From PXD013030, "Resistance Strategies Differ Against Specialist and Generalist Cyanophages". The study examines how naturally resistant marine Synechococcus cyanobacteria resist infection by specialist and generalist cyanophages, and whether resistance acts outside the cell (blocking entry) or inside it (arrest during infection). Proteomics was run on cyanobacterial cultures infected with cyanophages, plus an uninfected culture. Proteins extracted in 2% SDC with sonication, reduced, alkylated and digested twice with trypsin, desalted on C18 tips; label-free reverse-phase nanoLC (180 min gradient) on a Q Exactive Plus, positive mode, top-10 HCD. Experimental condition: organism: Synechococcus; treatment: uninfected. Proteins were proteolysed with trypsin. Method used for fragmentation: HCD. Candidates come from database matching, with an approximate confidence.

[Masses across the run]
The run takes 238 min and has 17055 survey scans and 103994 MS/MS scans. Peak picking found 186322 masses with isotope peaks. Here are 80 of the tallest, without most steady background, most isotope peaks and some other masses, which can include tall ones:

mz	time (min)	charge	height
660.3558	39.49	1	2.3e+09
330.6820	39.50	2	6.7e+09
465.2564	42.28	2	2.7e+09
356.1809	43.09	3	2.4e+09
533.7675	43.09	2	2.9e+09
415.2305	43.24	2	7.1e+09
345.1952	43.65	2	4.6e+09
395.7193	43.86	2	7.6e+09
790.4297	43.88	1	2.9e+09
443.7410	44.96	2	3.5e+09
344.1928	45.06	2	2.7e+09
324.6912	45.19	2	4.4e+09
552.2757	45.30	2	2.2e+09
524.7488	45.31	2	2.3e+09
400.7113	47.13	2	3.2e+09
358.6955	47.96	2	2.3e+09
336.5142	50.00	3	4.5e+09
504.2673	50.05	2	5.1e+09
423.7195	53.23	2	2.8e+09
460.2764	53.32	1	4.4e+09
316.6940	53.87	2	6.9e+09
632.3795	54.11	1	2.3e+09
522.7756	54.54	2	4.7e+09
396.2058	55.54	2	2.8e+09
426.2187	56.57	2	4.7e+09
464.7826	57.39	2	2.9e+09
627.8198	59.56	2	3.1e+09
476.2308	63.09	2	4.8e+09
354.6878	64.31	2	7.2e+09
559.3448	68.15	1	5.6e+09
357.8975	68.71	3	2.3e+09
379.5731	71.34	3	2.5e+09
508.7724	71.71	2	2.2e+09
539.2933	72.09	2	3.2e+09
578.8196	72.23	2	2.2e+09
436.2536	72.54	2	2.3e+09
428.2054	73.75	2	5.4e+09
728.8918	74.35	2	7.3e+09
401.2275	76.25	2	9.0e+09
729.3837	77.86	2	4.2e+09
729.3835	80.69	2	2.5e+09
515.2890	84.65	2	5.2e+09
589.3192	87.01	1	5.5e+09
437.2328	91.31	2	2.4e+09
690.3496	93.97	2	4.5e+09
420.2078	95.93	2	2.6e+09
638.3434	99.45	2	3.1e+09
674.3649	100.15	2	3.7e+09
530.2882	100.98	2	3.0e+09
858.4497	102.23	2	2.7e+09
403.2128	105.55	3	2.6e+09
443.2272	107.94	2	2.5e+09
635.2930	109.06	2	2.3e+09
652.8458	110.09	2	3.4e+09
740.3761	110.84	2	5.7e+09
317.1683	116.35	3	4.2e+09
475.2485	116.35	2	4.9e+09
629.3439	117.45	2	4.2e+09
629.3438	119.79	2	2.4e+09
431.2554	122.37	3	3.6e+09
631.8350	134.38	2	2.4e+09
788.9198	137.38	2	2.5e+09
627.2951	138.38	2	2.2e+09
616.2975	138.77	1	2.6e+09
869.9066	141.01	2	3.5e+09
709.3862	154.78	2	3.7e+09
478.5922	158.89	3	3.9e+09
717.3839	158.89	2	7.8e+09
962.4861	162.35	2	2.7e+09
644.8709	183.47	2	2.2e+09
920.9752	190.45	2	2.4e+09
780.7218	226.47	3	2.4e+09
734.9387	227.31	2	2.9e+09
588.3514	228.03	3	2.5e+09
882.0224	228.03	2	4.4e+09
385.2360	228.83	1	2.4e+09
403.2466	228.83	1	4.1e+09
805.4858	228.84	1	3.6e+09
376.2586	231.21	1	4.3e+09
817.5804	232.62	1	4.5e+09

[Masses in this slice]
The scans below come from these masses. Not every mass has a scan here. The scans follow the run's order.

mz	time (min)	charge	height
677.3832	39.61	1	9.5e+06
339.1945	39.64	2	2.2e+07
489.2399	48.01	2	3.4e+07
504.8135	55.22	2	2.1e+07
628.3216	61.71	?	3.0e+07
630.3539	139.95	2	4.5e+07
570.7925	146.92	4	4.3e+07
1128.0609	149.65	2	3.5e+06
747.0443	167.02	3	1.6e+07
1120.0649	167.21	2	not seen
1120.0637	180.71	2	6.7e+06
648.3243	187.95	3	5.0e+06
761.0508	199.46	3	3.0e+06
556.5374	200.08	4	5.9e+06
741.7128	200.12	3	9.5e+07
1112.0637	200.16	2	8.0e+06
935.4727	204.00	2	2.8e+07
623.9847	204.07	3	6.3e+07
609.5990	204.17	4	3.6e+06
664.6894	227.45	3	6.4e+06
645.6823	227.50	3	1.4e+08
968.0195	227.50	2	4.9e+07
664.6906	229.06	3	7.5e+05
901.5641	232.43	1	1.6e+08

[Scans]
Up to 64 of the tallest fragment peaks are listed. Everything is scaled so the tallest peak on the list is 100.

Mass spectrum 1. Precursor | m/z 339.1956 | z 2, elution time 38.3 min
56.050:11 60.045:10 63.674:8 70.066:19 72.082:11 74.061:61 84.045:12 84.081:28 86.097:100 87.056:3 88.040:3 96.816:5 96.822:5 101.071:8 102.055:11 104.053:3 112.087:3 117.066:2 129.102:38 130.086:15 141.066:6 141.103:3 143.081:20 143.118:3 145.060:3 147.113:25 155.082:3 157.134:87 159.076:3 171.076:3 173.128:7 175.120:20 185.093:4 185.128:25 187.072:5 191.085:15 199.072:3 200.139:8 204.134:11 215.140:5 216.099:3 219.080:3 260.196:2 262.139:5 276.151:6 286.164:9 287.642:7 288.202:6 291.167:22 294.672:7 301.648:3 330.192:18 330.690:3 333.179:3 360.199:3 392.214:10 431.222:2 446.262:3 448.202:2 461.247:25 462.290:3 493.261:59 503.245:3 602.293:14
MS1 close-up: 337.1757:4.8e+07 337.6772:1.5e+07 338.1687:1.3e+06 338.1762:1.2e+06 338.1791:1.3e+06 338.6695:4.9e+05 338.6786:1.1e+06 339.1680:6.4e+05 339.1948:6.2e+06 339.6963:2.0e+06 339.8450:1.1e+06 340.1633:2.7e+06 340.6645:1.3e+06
Ion assignments: y1 +K at 147.11 | y2 +G at 204.13 | y3 +S at 291.17 | y4 +T at 392.21 | y5 +T at 493.26 | b2 +AL at 185.13 | y1-H2O at 129.10 | y1-NH3 at 130.09 | y6-H2O 2+ at 294.67 | a2 at 157.13 | p-H2O 2+ at 330.19 | internal SG-CO at 117.07 | internal SG at 145.06 | internal LT at 215.14 | Imm-S at 60.05 | Imm-T at 74.06 | Imm-K-NH3 at 84.08 | Imm-L/I at 86.10
Possible sequences:
1) ALTTSGK	0.99

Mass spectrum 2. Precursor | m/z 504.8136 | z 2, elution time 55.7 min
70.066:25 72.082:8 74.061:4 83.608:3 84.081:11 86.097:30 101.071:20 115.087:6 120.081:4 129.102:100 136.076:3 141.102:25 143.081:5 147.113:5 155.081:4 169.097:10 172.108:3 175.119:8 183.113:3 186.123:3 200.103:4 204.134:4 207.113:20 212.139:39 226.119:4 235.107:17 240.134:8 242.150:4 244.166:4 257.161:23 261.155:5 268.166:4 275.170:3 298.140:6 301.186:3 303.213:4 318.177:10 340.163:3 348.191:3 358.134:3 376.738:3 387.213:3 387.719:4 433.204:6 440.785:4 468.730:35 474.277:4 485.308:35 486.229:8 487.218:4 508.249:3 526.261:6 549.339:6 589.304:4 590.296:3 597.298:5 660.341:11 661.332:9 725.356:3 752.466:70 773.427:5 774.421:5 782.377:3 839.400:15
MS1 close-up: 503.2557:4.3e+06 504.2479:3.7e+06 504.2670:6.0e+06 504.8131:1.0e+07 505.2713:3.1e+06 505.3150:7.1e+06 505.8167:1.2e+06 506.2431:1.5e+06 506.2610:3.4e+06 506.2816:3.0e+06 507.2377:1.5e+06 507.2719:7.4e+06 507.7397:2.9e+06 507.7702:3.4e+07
Ion assignments: y1 +K at 147.11 | y2 +G at 204.13 | y3 +A at 275.17 | y5 +PL at 485.31 | y8 +PAV at 752.47 | y8 2+ at 376.74 | y9 2+ +K at 440.79 | b2 +[Carbamidomethyl]-AK at 257.16 | y1-H2O at 129.10 | y2-H2O at 186.12 | b2-NH3 at 240.13 | a1 at 101.07 | internal LAG at 242.15 | internal PAV at 268.17 | internal PAVPLA at 549.34 | Imm-P at 70.07 | Imm-V at 72.08 | Imm-K-NH3 at 84.08 | Imm-L/I at 86.10
Possible sequences:
1) [Carbamidomethyl]-AKPAVPLAGK	0.75
2) AK[Carbamidomethyl]PAVPLAGK	0.10
These differ only in where the modification sits.

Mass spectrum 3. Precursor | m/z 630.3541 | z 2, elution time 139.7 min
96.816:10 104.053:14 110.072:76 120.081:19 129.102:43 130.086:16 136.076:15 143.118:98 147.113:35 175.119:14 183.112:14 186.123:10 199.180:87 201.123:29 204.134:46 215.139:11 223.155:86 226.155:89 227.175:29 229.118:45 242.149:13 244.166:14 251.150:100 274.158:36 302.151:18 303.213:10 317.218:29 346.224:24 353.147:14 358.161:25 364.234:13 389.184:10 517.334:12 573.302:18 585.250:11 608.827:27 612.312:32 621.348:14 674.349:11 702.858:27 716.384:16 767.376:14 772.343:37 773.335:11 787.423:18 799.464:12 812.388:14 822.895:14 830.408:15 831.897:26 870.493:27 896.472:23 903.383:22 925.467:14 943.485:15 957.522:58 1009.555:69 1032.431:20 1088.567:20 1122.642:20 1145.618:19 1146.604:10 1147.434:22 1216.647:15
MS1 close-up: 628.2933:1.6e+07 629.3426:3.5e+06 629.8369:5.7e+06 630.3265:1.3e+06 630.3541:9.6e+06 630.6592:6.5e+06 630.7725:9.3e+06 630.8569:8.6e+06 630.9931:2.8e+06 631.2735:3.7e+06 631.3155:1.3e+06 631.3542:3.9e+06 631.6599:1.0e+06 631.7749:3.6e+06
Ion assignments: y1 +K at 147.11 | y2 +G at 204.13 | y3 +L at 317.22 | y5 +SI at 517.33 | y8 +TYD at 896.47 | y9 +L at 1009.56 | y10 +L at 1122.64 | b2 +HL at 251.15 | b3 +L at 364.23 | b7 at 830.41 | b8 +I at 943.49 | y1-H2O at 129.10 | y1-NH3 at 130.09 | y2-H2O at 186.12 | b3-H2O at 346.22 | b7-H2O at 812.39 | a2 at 223.16 | p-H2O 2+ at 621.35 | Imm-H at 110.07 | Imm-Y at 136.08
Possible sequences:
1) HLLTYDSILGK	0.99

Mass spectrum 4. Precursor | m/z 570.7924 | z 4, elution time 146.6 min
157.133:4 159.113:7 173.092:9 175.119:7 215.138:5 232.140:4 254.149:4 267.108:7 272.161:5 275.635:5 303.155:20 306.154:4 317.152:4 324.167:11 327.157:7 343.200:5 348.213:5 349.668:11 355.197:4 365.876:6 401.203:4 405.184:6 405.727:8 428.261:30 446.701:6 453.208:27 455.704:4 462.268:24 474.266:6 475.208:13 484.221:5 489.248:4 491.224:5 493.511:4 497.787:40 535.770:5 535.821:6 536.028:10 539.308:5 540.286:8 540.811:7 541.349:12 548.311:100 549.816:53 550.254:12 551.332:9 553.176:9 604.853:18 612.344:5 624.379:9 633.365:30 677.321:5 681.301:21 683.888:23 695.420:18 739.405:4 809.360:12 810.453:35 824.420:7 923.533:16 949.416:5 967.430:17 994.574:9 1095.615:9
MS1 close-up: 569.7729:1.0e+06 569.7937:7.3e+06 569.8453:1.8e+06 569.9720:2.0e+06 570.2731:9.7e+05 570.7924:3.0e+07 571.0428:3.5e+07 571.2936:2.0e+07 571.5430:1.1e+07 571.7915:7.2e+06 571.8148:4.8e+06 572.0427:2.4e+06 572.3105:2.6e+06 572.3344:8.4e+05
Ion assignments: none
Possible sequences: unknown

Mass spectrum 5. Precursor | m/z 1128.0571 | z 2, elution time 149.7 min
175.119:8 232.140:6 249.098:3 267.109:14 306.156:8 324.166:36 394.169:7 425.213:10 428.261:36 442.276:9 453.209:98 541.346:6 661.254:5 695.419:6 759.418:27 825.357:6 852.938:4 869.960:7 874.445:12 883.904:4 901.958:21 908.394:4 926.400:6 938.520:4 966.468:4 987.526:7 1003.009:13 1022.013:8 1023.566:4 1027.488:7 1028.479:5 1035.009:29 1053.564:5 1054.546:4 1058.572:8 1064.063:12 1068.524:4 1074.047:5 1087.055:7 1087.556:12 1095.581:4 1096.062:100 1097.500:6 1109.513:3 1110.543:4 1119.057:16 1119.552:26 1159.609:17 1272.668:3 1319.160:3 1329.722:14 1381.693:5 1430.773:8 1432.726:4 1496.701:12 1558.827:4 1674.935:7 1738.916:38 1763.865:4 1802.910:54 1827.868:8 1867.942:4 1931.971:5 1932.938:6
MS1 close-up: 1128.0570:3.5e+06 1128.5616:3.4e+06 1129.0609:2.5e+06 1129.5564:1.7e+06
Ion assignments: y1 +R at 175.12 | y2 +G at 232.14 | y4 +PV at 428.26 | y5 +I at 541.35 | y7 +AM[Oxidation] at 759.42 | y8 +D at 874.45 | y9 +I at 987.53 | y10 +A at 1058.57 | y11 +T at 1159.61 | y13 +GI at 1329.72 | y14 +T at 1430.77 | y15 +Q at 1558.83 | y17 +PM[Oxidation] at 1802.91 | y17 2+ at 901.96 | y18 +E at 1931.97 | y18 2+ at 966.47 | y19 2+ +H at 1035.01 | b3 +SVH at 324.17 | b4 +E at 453.21 | b7 +PM[Oxidation]Q at 825.36 | b8 +T at 926.40 | b13 at 1381.69 | b14 +D at 1496.70 | b17 +AM[Oxidation]I at 1827.87 | y7-CH4SO at 695.42 | y17-CH4SO at 1738.92 | y17-CH4SO 2+ at 869.96 | y19-CH4SO 2+ at 1003.01 | b3-H2O at 306.16 | b8-H2O at 908.39 | b17-CH4SO at 1763.87 | a4 at 425.21 | p-CH4SO 2+ at 1096.06 | p-H2O 2+ at 1119.06 | p-NH3 2+ at 1119.55 | internal HE-H2O at 249.10 | internal HE at 267.11
Possible sequences:
1) SVHEPM[Oxidation]QTGITAIDAM[Oxidation]IPVGR	0.99

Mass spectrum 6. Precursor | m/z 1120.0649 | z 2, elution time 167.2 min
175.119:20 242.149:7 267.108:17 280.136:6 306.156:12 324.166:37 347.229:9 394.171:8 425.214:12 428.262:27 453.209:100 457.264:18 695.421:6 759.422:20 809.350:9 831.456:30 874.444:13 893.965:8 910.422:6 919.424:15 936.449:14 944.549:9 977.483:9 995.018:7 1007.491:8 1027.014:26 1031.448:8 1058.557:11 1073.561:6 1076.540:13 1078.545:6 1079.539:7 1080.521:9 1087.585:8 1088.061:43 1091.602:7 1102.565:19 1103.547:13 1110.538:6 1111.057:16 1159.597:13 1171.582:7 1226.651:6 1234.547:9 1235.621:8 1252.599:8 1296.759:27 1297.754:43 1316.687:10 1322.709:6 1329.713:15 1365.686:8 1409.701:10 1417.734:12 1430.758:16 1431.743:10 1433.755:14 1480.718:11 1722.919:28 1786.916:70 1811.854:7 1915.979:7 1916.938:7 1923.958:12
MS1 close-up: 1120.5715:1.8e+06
Compared with scan 5, this peptide measures about 15.98 Da lighter. The peaks in common include that scan's y1, y4, y7, y8, y10, y11, y13 and y14. Shifted by that mass: scan 5's b8 to 910.42, b13 to 1365.69, b14 to 1480.72, b17 to 1811.85, y17 to 1786.92.
Ion assignments: y1 +R at 175.12 | y4 +PVG at 428.26 | y7 +AM[Oxidation]I at 759.42 | y8 +D at 874.44 | y10 +AI at 1058.56 | y11 +T at 1159.60 | y13 +GI at 1329.71 | y14 +T at 1430.76 | y17 +PMQ at 1786.92 | y17 2+ at 893.97 | y18 +E at 1915.98 | y19 2+ +H at 1027.01 | y20 2+ +V at 1076.54 | b3 +SVH at 324.17 | b4 +E at 453.21 | b7 +PMQ at 809.35 | b8 +T at 910.42 | b10 +GI at 1080.52 | b12 +TA at 1252.60 | b13 +I at 1365.69 | b14 +D at 1480.72 | b17 +AM[Oxidation]I at 1811.85 | y7-CH4SO at 695.42 | y17-CH4SO at 1722.92 | y19-CH4SO 2+ at 995.02 | b3-H2O at 306.16 | a4 at 425.21 | p-CH4SO 2+ at 1088.06 | p-H2O 2+ at 1111.06 | internal HE at 267.11
Possible sequences:
1) SVHEPMQTGITAIDAM[Oxidation]IPVGR	0.99

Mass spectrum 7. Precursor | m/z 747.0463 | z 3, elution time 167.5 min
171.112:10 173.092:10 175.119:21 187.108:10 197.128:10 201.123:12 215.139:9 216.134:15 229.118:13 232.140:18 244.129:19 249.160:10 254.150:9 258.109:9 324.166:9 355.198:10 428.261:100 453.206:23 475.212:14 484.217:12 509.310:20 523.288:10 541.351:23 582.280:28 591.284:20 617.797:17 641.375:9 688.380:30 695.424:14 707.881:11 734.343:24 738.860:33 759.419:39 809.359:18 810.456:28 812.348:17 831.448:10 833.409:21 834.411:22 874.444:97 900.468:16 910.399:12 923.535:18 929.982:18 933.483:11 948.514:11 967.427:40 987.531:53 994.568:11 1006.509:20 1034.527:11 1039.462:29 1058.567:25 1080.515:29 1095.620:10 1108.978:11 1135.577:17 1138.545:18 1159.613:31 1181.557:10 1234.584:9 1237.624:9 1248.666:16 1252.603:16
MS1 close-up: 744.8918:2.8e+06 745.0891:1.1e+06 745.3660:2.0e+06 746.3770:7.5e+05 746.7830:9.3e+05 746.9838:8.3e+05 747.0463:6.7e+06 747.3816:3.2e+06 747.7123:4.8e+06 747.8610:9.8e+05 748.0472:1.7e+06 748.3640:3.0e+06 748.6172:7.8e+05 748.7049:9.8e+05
Same neutral mass as scan 6, at another charge and at about the same time. Shared peaks include that scan's b10, b12, y1, y4, y7, y8, y10 and y11.
Ion assignments: y1 +R at 175.12 | y2 +G at 232.14 | y4 +PV at 428.26 | y5 +I at 541.35 | y6 +M[Oxidation] at 688.38 | y7 +A at 759.42 | y8 +D at 874.44 | y9 +I at 987.53 | y10 +A at 1058.57 | y11 +T at 1159.61 | b2 +SV at 187.11 | b3 +H at 324.17 | b4 +E at 453.21 | b7 +PMQ at 809.36 | b8 +T at 910.40 | b9 +G at 967.43 | b9 2+ at 484.22 | b10 +I at 1080.52 | b11 +T at 1181.56 | b11 2+ at 591.28 | b12 +A at 1252.60 | y7-CH4SO at 695.42 | y9-CH4SO at 923.54 | y10-CH4SO at 994.57 | y11-CH4SO at 1095.62 | b9-H2O 2+ at 475.21 | b11-H2O 2+ at 582.28 | b12-H2O at 1234.58 | b12-H2O 2+ at 617.80 | internal GI at 171.11 | internal TA at 173.09 | internal PV at 197.13 | internal ID-CO at 201.12 | internal IT at 215.14 | internal ID at 229.12 | internal PVG at 254.15
Possible sequences:
1) SVHEPMQTGITAIDAM[Oxidation]IPVGR	0.99

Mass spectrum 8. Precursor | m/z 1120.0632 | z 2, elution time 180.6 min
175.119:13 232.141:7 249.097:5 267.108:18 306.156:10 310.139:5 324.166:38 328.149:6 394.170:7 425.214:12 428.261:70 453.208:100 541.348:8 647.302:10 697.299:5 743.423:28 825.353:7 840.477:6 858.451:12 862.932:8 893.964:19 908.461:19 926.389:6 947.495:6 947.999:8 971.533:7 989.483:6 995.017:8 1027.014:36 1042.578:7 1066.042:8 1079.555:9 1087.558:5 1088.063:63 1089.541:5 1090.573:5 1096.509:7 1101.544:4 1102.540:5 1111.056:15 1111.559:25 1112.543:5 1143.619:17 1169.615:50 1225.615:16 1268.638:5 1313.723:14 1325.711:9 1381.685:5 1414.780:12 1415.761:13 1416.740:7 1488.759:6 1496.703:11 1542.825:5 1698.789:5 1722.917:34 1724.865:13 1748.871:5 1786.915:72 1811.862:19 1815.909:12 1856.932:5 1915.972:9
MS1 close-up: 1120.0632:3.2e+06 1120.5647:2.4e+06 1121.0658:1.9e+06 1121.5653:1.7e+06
The same precursor as scan 6, but 13 min later. A modification may sit on another residue here, which would move the fragments between the two sites. The peaks in common include that scan's b4, b17, y1, y4, y17, y17 2+, y18 and y19 2+.
Ion assignments: y1 +R at 175.12 | y2 +G at 232.14 | y4 +PV at 428.26 | y5 +I at 541.35 | y7 +AM at 743.42 | y8 +D at 858.45 | y9 +I at 971.53 | y10 +A at 1042.58 | y11 +T at 1143.62 | y13 +GI at 1313.72 | y14 +T at 1414.78 | y15 +Q at 1542.83 | y17 +PM[Oxidation] at 1786.92 | y17 2+ at 893.96 | y18 +E at 1915.97 | y19 2+ +H at 1027.01 | b3 +SVH at 324.17 | b4 +E at 453.21 | b6 +PM[Oxidation] at 697.30 | b7 +Q at 825.35 | b10 +TGI at 1096.51 | b13 +TAI at 1381.69 | b14 +D at 1496.70 | b16 +AM at 1698.79 | b17 +I at 1811.86 | y17-CH4SO at 1722.92 | y19-CH4SO 2+ at 995.02 | b3-H2O at 306.16 | a4 at 425.21 | p-CH4SO 2+ at 1088.06 | p-H2O 2+ at 1111.06 | p-NH3 2+ at 1111.56 | internal HE-H2O at 249.10 | internal HE at 267.11
Possible sequences:
1) SVHEPM[Oxidation]QTGITAIDAMIPVGR	0.99

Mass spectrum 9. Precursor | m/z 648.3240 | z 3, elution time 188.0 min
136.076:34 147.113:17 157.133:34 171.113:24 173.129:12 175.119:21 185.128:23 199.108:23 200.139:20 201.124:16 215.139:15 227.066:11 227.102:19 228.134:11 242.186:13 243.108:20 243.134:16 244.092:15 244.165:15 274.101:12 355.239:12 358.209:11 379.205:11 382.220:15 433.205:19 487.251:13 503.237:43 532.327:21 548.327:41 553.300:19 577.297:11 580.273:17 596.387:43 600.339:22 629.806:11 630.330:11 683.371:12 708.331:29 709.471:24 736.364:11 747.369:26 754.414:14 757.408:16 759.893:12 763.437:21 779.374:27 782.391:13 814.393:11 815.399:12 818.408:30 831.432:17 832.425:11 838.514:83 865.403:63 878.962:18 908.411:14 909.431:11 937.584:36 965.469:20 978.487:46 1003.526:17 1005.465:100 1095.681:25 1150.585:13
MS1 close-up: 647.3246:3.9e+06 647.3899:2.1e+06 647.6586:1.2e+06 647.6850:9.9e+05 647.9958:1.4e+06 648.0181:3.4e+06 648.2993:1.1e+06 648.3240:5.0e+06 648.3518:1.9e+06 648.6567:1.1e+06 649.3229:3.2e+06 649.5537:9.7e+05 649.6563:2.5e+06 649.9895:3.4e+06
Ion assignments: y1 +K at 147.11 | y2 +P at 244.17 | y3 +N at 358.21 | y4 +E at 487.25 | y5 +I at 600.34 | y6 +M[Oxidation] at 747.37 | y7 +A at 818.41 | y8 +F at 965.47 | b6 at 736.36 | b7 +E at 865.40 | b7 2+ at 433.21 | b8 +I at 978.49 | y6-CH4SO at 683.37 | a2 at 242.19
Possible sequences:
1) [Carbamidomethyl]-VLEHAEEIFAM[Oxidation]IENPK	0.25
2) VLEH[Carbamidomethyl]AEEIFAM[Oxidation]IENPK	0.25
3) VLEHAE[Carbamidomethyl]EIFAM[Oxidation]IENPK	0.10
4) VLE[Carbamidomethyl]HAEEIFAM[Oxidation]IENPK	0.05
These differ only in where the modification sits.

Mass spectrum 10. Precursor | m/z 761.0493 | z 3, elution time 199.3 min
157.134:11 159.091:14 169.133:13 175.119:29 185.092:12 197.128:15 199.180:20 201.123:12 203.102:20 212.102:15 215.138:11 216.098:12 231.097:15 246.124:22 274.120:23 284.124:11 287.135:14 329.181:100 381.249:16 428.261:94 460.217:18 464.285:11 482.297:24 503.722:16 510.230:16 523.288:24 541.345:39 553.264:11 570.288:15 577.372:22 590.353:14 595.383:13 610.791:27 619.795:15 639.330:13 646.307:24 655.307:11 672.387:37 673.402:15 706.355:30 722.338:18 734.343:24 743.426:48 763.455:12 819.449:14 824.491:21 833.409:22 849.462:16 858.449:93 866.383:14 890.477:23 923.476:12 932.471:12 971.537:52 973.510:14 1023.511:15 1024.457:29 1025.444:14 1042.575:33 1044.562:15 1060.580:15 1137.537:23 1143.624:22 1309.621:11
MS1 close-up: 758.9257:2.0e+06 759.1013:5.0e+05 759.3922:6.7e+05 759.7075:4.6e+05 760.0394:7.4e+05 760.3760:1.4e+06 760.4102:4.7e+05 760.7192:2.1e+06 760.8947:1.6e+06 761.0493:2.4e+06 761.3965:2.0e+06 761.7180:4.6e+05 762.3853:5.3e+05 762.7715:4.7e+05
Compared with scan 5, the neutral mass is about 26.03 Da heavier. Recurring here: that scan's y1, y4 and y5.
Ion assignments: y1 +R at 175.12 | y4 +PVG at 428.26 | y5 +I at 541.35 | y6 +M at 672.39 | y7 +A at 743.43 | y8 +D at 858.45 | y9 +I at 971.54 | y10 +A at 1042.58 | y11 +T at 1143.62 | y18 3+ at 639.33 | b9 at 1025.44 | a2 at 201.12 | internal QTG at 287.14
Possible sequences:
1) [Acetyl]-SVHEPM[Oxidation]QTGITAIDAMIPVGR	0.50

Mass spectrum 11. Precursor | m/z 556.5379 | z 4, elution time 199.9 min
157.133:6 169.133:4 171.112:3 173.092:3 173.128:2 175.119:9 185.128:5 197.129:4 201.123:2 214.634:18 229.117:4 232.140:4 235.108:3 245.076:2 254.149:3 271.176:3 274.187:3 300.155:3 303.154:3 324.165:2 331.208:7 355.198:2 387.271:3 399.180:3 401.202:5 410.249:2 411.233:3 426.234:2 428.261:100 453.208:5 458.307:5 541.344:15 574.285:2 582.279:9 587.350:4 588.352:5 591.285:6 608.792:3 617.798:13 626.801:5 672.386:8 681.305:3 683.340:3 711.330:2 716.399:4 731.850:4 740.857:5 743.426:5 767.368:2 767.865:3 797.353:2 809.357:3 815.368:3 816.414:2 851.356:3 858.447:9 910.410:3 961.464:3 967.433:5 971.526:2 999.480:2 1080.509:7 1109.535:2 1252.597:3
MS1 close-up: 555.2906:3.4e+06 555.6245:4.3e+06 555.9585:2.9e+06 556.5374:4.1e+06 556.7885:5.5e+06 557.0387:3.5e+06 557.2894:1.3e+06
Compared with scan 8, this peptide measures about 15.99 Da lighter. Shared peaks include scan 8's b4, y1, y2, y4, y5, y7, y8 and y9. Shifted by that mass: that scan's b6 to 681.31, b7 to 809.36, b10 to 1080.51.
Ion assignments: y1 +R at 175.12 | y2 +G at 232.14 | y3 +V at 331.21 | y4 +P at 428.26 | y4 2+ at 214.63 | y5 +I at 541.34 | y5 2+ at 271.18 | y6 +M at 672.39 | y7 +A at 743.43 | y8 +D at 858.45 | y9 +I at 971.53 | b3 +SVH at 324.17 | b4 +E at 453.21 | b6 +PM at 681.31 | b7 +Q at 809.36 | b8 +T at 910.41 | b9 +G at 967.43 | b10 +I at 1080.51 | b11 2+ +T at 591.29 | b12 +A at 1252.60 | b12 2+ at 626.80 | b13 2+ +I at 683.34 | b14 2+ +D at 740.86 | y4-H2O at 410.25 | y4-NH3 at 411.23 | b11-H2O 2+ at 582.28 | b12-H2O 2+ at 617.80 | b14-H2O 2+ at 731.85 | b15-H2O 2+ at 767.37 | b15-NH3 2+ at 767.87 | internal AI-CO at 157.13 | internal PV-CO at 169.13 | internal GI at 171.11 | internal TA at 173.09 | internal AI at 185.13 | internal PV at 197.13 | internal ID-CO at 201.12 | internal ID at 229.12 | internal PVG at 254.15 | internal AID at 300.16 | internal TAID at 401.20
Possible sequences:
1) SVHEPMQTGITAIDAMIPVGR	0.99

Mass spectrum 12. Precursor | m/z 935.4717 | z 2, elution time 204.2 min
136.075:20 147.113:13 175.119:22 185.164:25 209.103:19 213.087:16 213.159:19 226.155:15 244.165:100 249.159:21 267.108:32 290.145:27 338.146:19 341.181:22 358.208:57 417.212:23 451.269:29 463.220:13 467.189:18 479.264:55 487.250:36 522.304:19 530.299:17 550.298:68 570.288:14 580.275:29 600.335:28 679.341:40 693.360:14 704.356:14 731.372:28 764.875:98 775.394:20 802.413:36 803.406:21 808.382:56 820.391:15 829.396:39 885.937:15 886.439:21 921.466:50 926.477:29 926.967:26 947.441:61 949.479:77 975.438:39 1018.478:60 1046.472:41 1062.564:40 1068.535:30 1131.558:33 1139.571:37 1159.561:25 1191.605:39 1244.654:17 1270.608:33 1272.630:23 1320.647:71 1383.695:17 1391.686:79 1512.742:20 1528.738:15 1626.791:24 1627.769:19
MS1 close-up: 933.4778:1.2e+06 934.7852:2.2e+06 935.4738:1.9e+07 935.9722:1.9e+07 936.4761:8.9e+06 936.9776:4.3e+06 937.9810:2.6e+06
Ion assignments: y1 +K at 147.11 | y2 +P at 244.17 | y3 +N at 358.21 | y4 +E at 487.25 | y5 +I at 600.34 | y6 +M at 731.37 | y7 +A at 802.41 | y8 +F at 949.48 | y9 +I at 1062.56 | y10 +E at 1191.61 | y11 +E at 1320.65 | y12 +A at 1391.69 | y13 +H at 1528.74 | y13 2+ at 764.88 | y14 2+ +E at 829.40 | y15 2+ +L at 885.94 | b2 +VL at 213.16 | b4 +EH at 479.26 | b5 +A at 550.30 | b6 +E at 679.34 | b7 +E at 808.38 | b8 +I at 921.47 | b9 +F at 1068.54 | b10 +A at 1139.57 | b10 2+ at 570.29 | b11 +M at 1270.61 | b12 +I at 1383.70 | b13 +E at 1512.74 | b14 +N at 1626.79 | y2-H2O at 226.16 | y3-NH3 at 341.18 | y14-H2O 2+ at 820.39 | a2 at 185.16 | a5 at 522.30 | p-NH3 2+ at 926.97 | internal HA at 209.10 | internal EH at 267.11 | internal EHA at 338.15 | internal EHAE at 467.19 | y15 2+ M+1 at 886.44
Possible sequences:
1) VLEHAEEIFAMIENPK	0.99

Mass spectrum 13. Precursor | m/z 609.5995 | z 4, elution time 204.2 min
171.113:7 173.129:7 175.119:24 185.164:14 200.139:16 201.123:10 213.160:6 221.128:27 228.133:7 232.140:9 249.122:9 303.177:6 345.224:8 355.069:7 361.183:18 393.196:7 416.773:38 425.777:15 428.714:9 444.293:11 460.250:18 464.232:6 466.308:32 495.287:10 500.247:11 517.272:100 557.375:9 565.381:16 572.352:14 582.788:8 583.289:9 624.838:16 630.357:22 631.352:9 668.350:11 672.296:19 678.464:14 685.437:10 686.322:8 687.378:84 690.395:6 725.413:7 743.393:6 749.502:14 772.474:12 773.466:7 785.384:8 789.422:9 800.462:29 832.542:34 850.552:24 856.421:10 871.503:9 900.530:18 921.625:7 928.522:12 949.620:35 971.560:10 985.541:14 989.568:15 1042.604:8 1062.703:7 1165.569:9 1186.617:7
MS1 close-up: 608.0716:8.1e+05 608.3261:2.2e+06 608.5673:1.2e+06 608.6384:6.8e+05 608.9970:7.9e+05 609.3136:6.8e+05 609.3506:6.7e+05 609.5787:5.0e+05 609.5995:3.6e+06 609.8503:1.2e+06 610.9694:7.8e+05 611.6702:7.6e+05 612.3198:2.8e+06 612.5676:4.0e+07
Ion assignments: y1 +R at 175.12 | y3 +AD at 361.18 | y4 +V at 460.25 | y5 +G at 517.27 | y6 +I at 630.36 | y7 +G at 687.38 | y8 +L at 800.46 | y9 +A at 871.50 | y10 +G at 928.52 | y11 +G at 985.54 | y14 +GGS at 1186.62 | y17 2+ +IGE at 743.39 | b4 at 466.31 | b5 +V at 565.38 | b6 +I at 678.46 | b7 +A at 749.50 | b8 +T at 850.55 | b8 2+ at 425.78 | b9 +V at 949.62 | b10 +I at 1062.70 | y5-NH3 at 500.25 | b8-H2O at 832.54 | b8-H2O 2+ at 416.77 | a9 at 921.63 | internal IG at 171.11 | internal TV-CO at 173.13 | internal VI-CO at 185.16 | internal TV at 201.12 | internal VI at 213.16 | internal GIG at 228.13
Possible sequences:
1) LRVPVIATVIGEGGSGGALGIGVADR via the M+1 peak	0.99

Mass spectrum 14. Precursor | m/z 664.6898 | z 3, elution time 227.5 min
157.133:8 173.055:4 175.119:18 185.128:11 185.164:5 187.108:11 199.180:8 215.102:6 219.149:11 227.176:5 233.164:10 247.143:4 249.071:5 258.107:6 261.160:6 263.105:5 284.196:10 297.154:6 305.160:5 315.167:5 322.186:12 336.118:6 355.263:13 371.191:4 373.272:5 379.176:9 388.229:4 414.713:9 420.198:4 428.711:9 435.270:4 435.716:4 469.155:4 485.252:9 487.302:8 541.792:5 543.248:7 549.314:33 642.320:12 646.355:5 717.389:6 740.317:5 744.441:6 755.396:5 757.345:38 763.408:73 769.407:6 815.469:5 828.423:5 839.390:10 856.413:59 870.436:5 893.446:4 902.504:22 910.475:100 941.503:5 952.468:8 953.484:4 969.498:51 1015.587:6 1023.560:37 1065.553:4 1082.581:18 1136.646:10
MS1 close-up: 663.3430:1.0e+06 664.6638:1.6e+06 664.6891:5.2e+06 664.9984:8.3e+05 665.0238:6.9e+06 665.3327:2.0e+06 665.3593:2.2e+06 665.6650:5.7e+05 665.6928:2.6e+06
Ion assignments: y1 +R at 175.12 | y2 +F at 322.19 | y3 +I at 435.27 | y4 +N at 549.31 | y6 +VD at 763.41 | y7 +F at 910.48 | y8 +L at 1023.56 | y9 +L at 1136.65 | b2 +DV at 215.10 | b5 +NK[Carbamidomethyl]Q at 642.32 | b6 +D at 757.35 | b6 2+ at 379.18 | b7 +V at 856.41 | b7 2+ at 428.71 | b8 +L at 969.50 | b8 2+ at 485.25 | b9 +L at 1082.58 | b9 2+ at 541.79 | y2-NH3 at 305.16 | y7-NH3 at 893.45 | b6-NH3 at 740.32 | b7-NH3 at 839.39 | b7-NH3 2+ at 420.20 | b8-NH3 at 952.47 | b9-NH3 at 1065.55 | a2 at 187.11 | a7 at 828.42 | a8 at 941.50 | internal LL-CO at 199.18 | internal FV-CO at 219.15 | internal LL at 227.18 | internal LF-CO at 233.16 | internal FV at 247.14 | internal LF at 261.16 | internal NK[Carbamidomethyl]QD at 543.25
Possible sequences:
1) DVNK[Carbamidomethyl]QDVLLFVDNIFR	0.60
2) [Carbamidomethyl]-DVNKQDVLLFVDNIFR	0.05
These differ only in where the modification sits.

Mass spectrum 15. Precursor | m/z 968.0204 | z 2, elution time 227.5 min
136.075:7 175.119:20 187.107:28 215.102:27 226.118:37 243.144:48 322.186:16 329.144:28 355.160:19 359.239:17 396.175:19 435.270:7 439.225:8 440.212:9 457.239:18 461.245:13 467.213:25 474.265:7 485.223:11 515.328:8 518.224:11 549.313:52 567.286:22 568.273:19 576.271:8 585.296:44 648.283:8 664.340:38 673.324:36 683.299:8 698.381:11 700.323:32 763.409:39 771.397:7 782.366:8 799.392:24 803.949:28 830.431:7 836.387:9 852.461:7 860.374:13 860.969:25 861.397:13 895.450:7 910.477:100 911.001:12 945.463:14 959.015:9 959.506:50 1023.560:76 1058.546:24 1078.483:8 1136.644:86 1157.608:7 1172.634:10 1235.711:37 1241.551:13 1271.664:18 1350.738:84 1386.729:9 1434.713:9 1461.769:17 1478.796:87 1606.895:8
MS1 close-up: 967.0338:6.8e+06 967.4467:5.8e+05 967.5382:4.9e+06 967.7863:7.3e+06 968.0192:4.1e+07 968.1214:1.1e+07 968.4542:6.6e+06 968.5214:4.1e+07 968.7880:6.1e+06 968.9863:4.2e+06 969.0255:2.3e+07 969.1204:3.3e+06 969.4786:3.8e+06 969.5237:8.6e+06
Ion assignments: y1 +R at 175.12 | y2 +F at 322.19 | y3 +I at 435.27 | y4 +N at 549.31 | y5 +D at 664.34 | y6 +V at 763.41 | y7 +F at 910.48 | y8 +L at 1023.56 | y9 +L at 1136.64 | y10 +V at 1235.71 | y11 +D at 1350.74 | y12 +Q at 1478.80 | y13 +K at 1606.90 | y13 2+ at 803.95 | y14 2+ +N at 860.97 | b2 +DV at 215.10 | b3 +N at 329.14 | b4 +K at 457.24 | b5 +Q at 585.30 | b6 +D at 700.32 | b7 +V at 799.39 | b10 +LLF at 1172.63 | b12 +VD at 1386.73 | y12-NH3 at 1461.77 | y14-NH3 2+ at 852.46 | b4-H2O at 439.23 | b4-NH3 at 440.21 | b5-H2O at 567.29 | b5-NH3 at 568.27 | b6-NH3 at 683.30 | b7-NH3 at 782.37 | b8-NH3 at 895.45 | a2 at 187.11 | a7 at 771.40 | p-H2O 2+ at 959.02 | p-NH3 2+ at 959.51 | internal NK at 243.14
Possible sequences:
1) DVNKQDVLLFVDNIFR	0.99

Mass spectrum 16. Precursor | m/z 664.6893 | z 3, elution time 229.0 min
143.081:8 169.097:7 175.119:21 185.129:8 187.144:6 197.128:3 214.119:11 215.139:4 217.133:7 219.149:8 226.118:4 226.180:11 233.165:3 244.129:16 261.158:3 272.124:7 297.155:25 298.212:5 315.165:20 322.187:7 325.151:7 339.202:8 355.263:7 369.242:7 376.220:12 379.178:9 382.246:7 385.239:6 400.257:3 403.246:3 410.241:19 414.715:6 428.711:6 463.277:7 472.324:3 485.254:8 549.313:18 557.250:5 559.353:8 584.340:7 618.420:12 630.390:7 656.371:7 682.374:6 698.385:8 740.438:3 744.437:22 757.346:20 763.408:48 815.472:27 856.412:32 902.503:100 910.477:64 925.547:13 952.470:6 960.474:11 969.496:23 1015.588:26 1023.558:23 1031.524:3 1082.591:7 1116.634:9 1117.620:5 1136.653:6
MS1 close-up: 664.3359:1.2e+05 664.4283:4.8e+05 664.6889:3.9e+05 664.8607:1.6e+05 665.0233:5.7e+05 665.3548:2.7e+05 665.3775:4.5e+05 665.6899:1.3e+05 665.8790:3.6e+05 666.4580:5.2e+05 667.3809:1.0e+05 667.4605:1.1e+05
Ion assignments: y1 +R at 175.12 | y2 +F at 322.19 | y4 +NI at 549.31 | y6 +VD at 763.41 | y7 +F at 910.48 | y8 +L at 1023.56 | y9 +L at 1136.65 | b2 +[Carbamidomethyl]-DV at 272.12 | b6 at 757.35 | b6 2+ at 379.18 | b7 +V at 856.41 | b7 2+ at 428.71 | b8 +L at 969.50 | b8 2+ at 485.25 | b9 +L at 1082.59 | b8-NH3 at 952.47 | a2 at 244.13
Possible sequences:
1) [Carbamidomethyl]-DVNKQDVLLFVDNIFR	0.35
2) D[Carbamidomethyl]VNKQDVLLFVDNIFR	0.25
These differ only in where the modification sits.

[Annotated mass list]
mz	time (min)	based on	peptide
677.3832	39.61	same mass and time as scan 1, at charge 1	ALTTSGK
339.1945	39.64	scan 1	ALTTSGK
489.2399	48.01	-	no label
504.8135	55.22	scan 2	[Carbamidomethyl]-AKPAVPLAGK (site uncertain)
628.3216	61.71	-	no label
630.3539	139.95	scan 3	HLLTYDSILGK
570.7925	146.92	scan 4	no label
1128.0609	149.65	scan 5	SVHEPM[Oxidation]QTGITAIDAM[Oxidation]IPVGR
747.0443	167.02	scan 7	SVHEPMQTGITAIDAM[Oxidation]IPVGR
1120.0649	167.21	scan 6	SVHEPMQTGITAIDAM[Oxidation]IPVGR
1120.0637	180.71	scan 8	SVHEPM[Oxidation]QTGITAIDAMIPVGR
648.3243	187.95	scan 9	[Carbamidomethyl]-VLEHAEEIFAM[Oxidation]IENPK (only a guess)
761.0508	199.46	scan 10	[Acetyl]-SVHEPM[Oxidation]QTGITAIDAMIPVGR (uncertain)
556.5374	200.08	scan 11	SVHEPMQTGITAIDAMIPVGR
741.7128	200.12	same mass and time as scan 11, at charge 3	SVHEPMQTGITAIDAMIPVGR
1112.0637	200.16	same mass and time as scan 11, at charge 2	SVHEPMQTGITAIDAMIPVGR
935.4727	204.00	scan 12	VLEHAEEIFAMIENPK
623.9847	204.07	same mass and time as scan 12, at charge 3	VLEHAEEIFAMIENPK
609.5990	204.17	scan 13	LRVPVIATVIGEGGSGGALGIGVADR via the M+1 peak
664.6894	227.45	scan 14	DVNK[Carbamidomethyl]QDVLLFVDNIFR (uncertain)
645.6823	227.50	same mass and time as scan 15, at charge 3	DVNKQDVLLFVDNIFR
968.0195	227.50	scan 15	DVNKQDVLLFVDNIFR
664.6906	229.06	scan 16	[Carbamidomethyl]-DVNKQDVLLFVDNIFR (only a guess)
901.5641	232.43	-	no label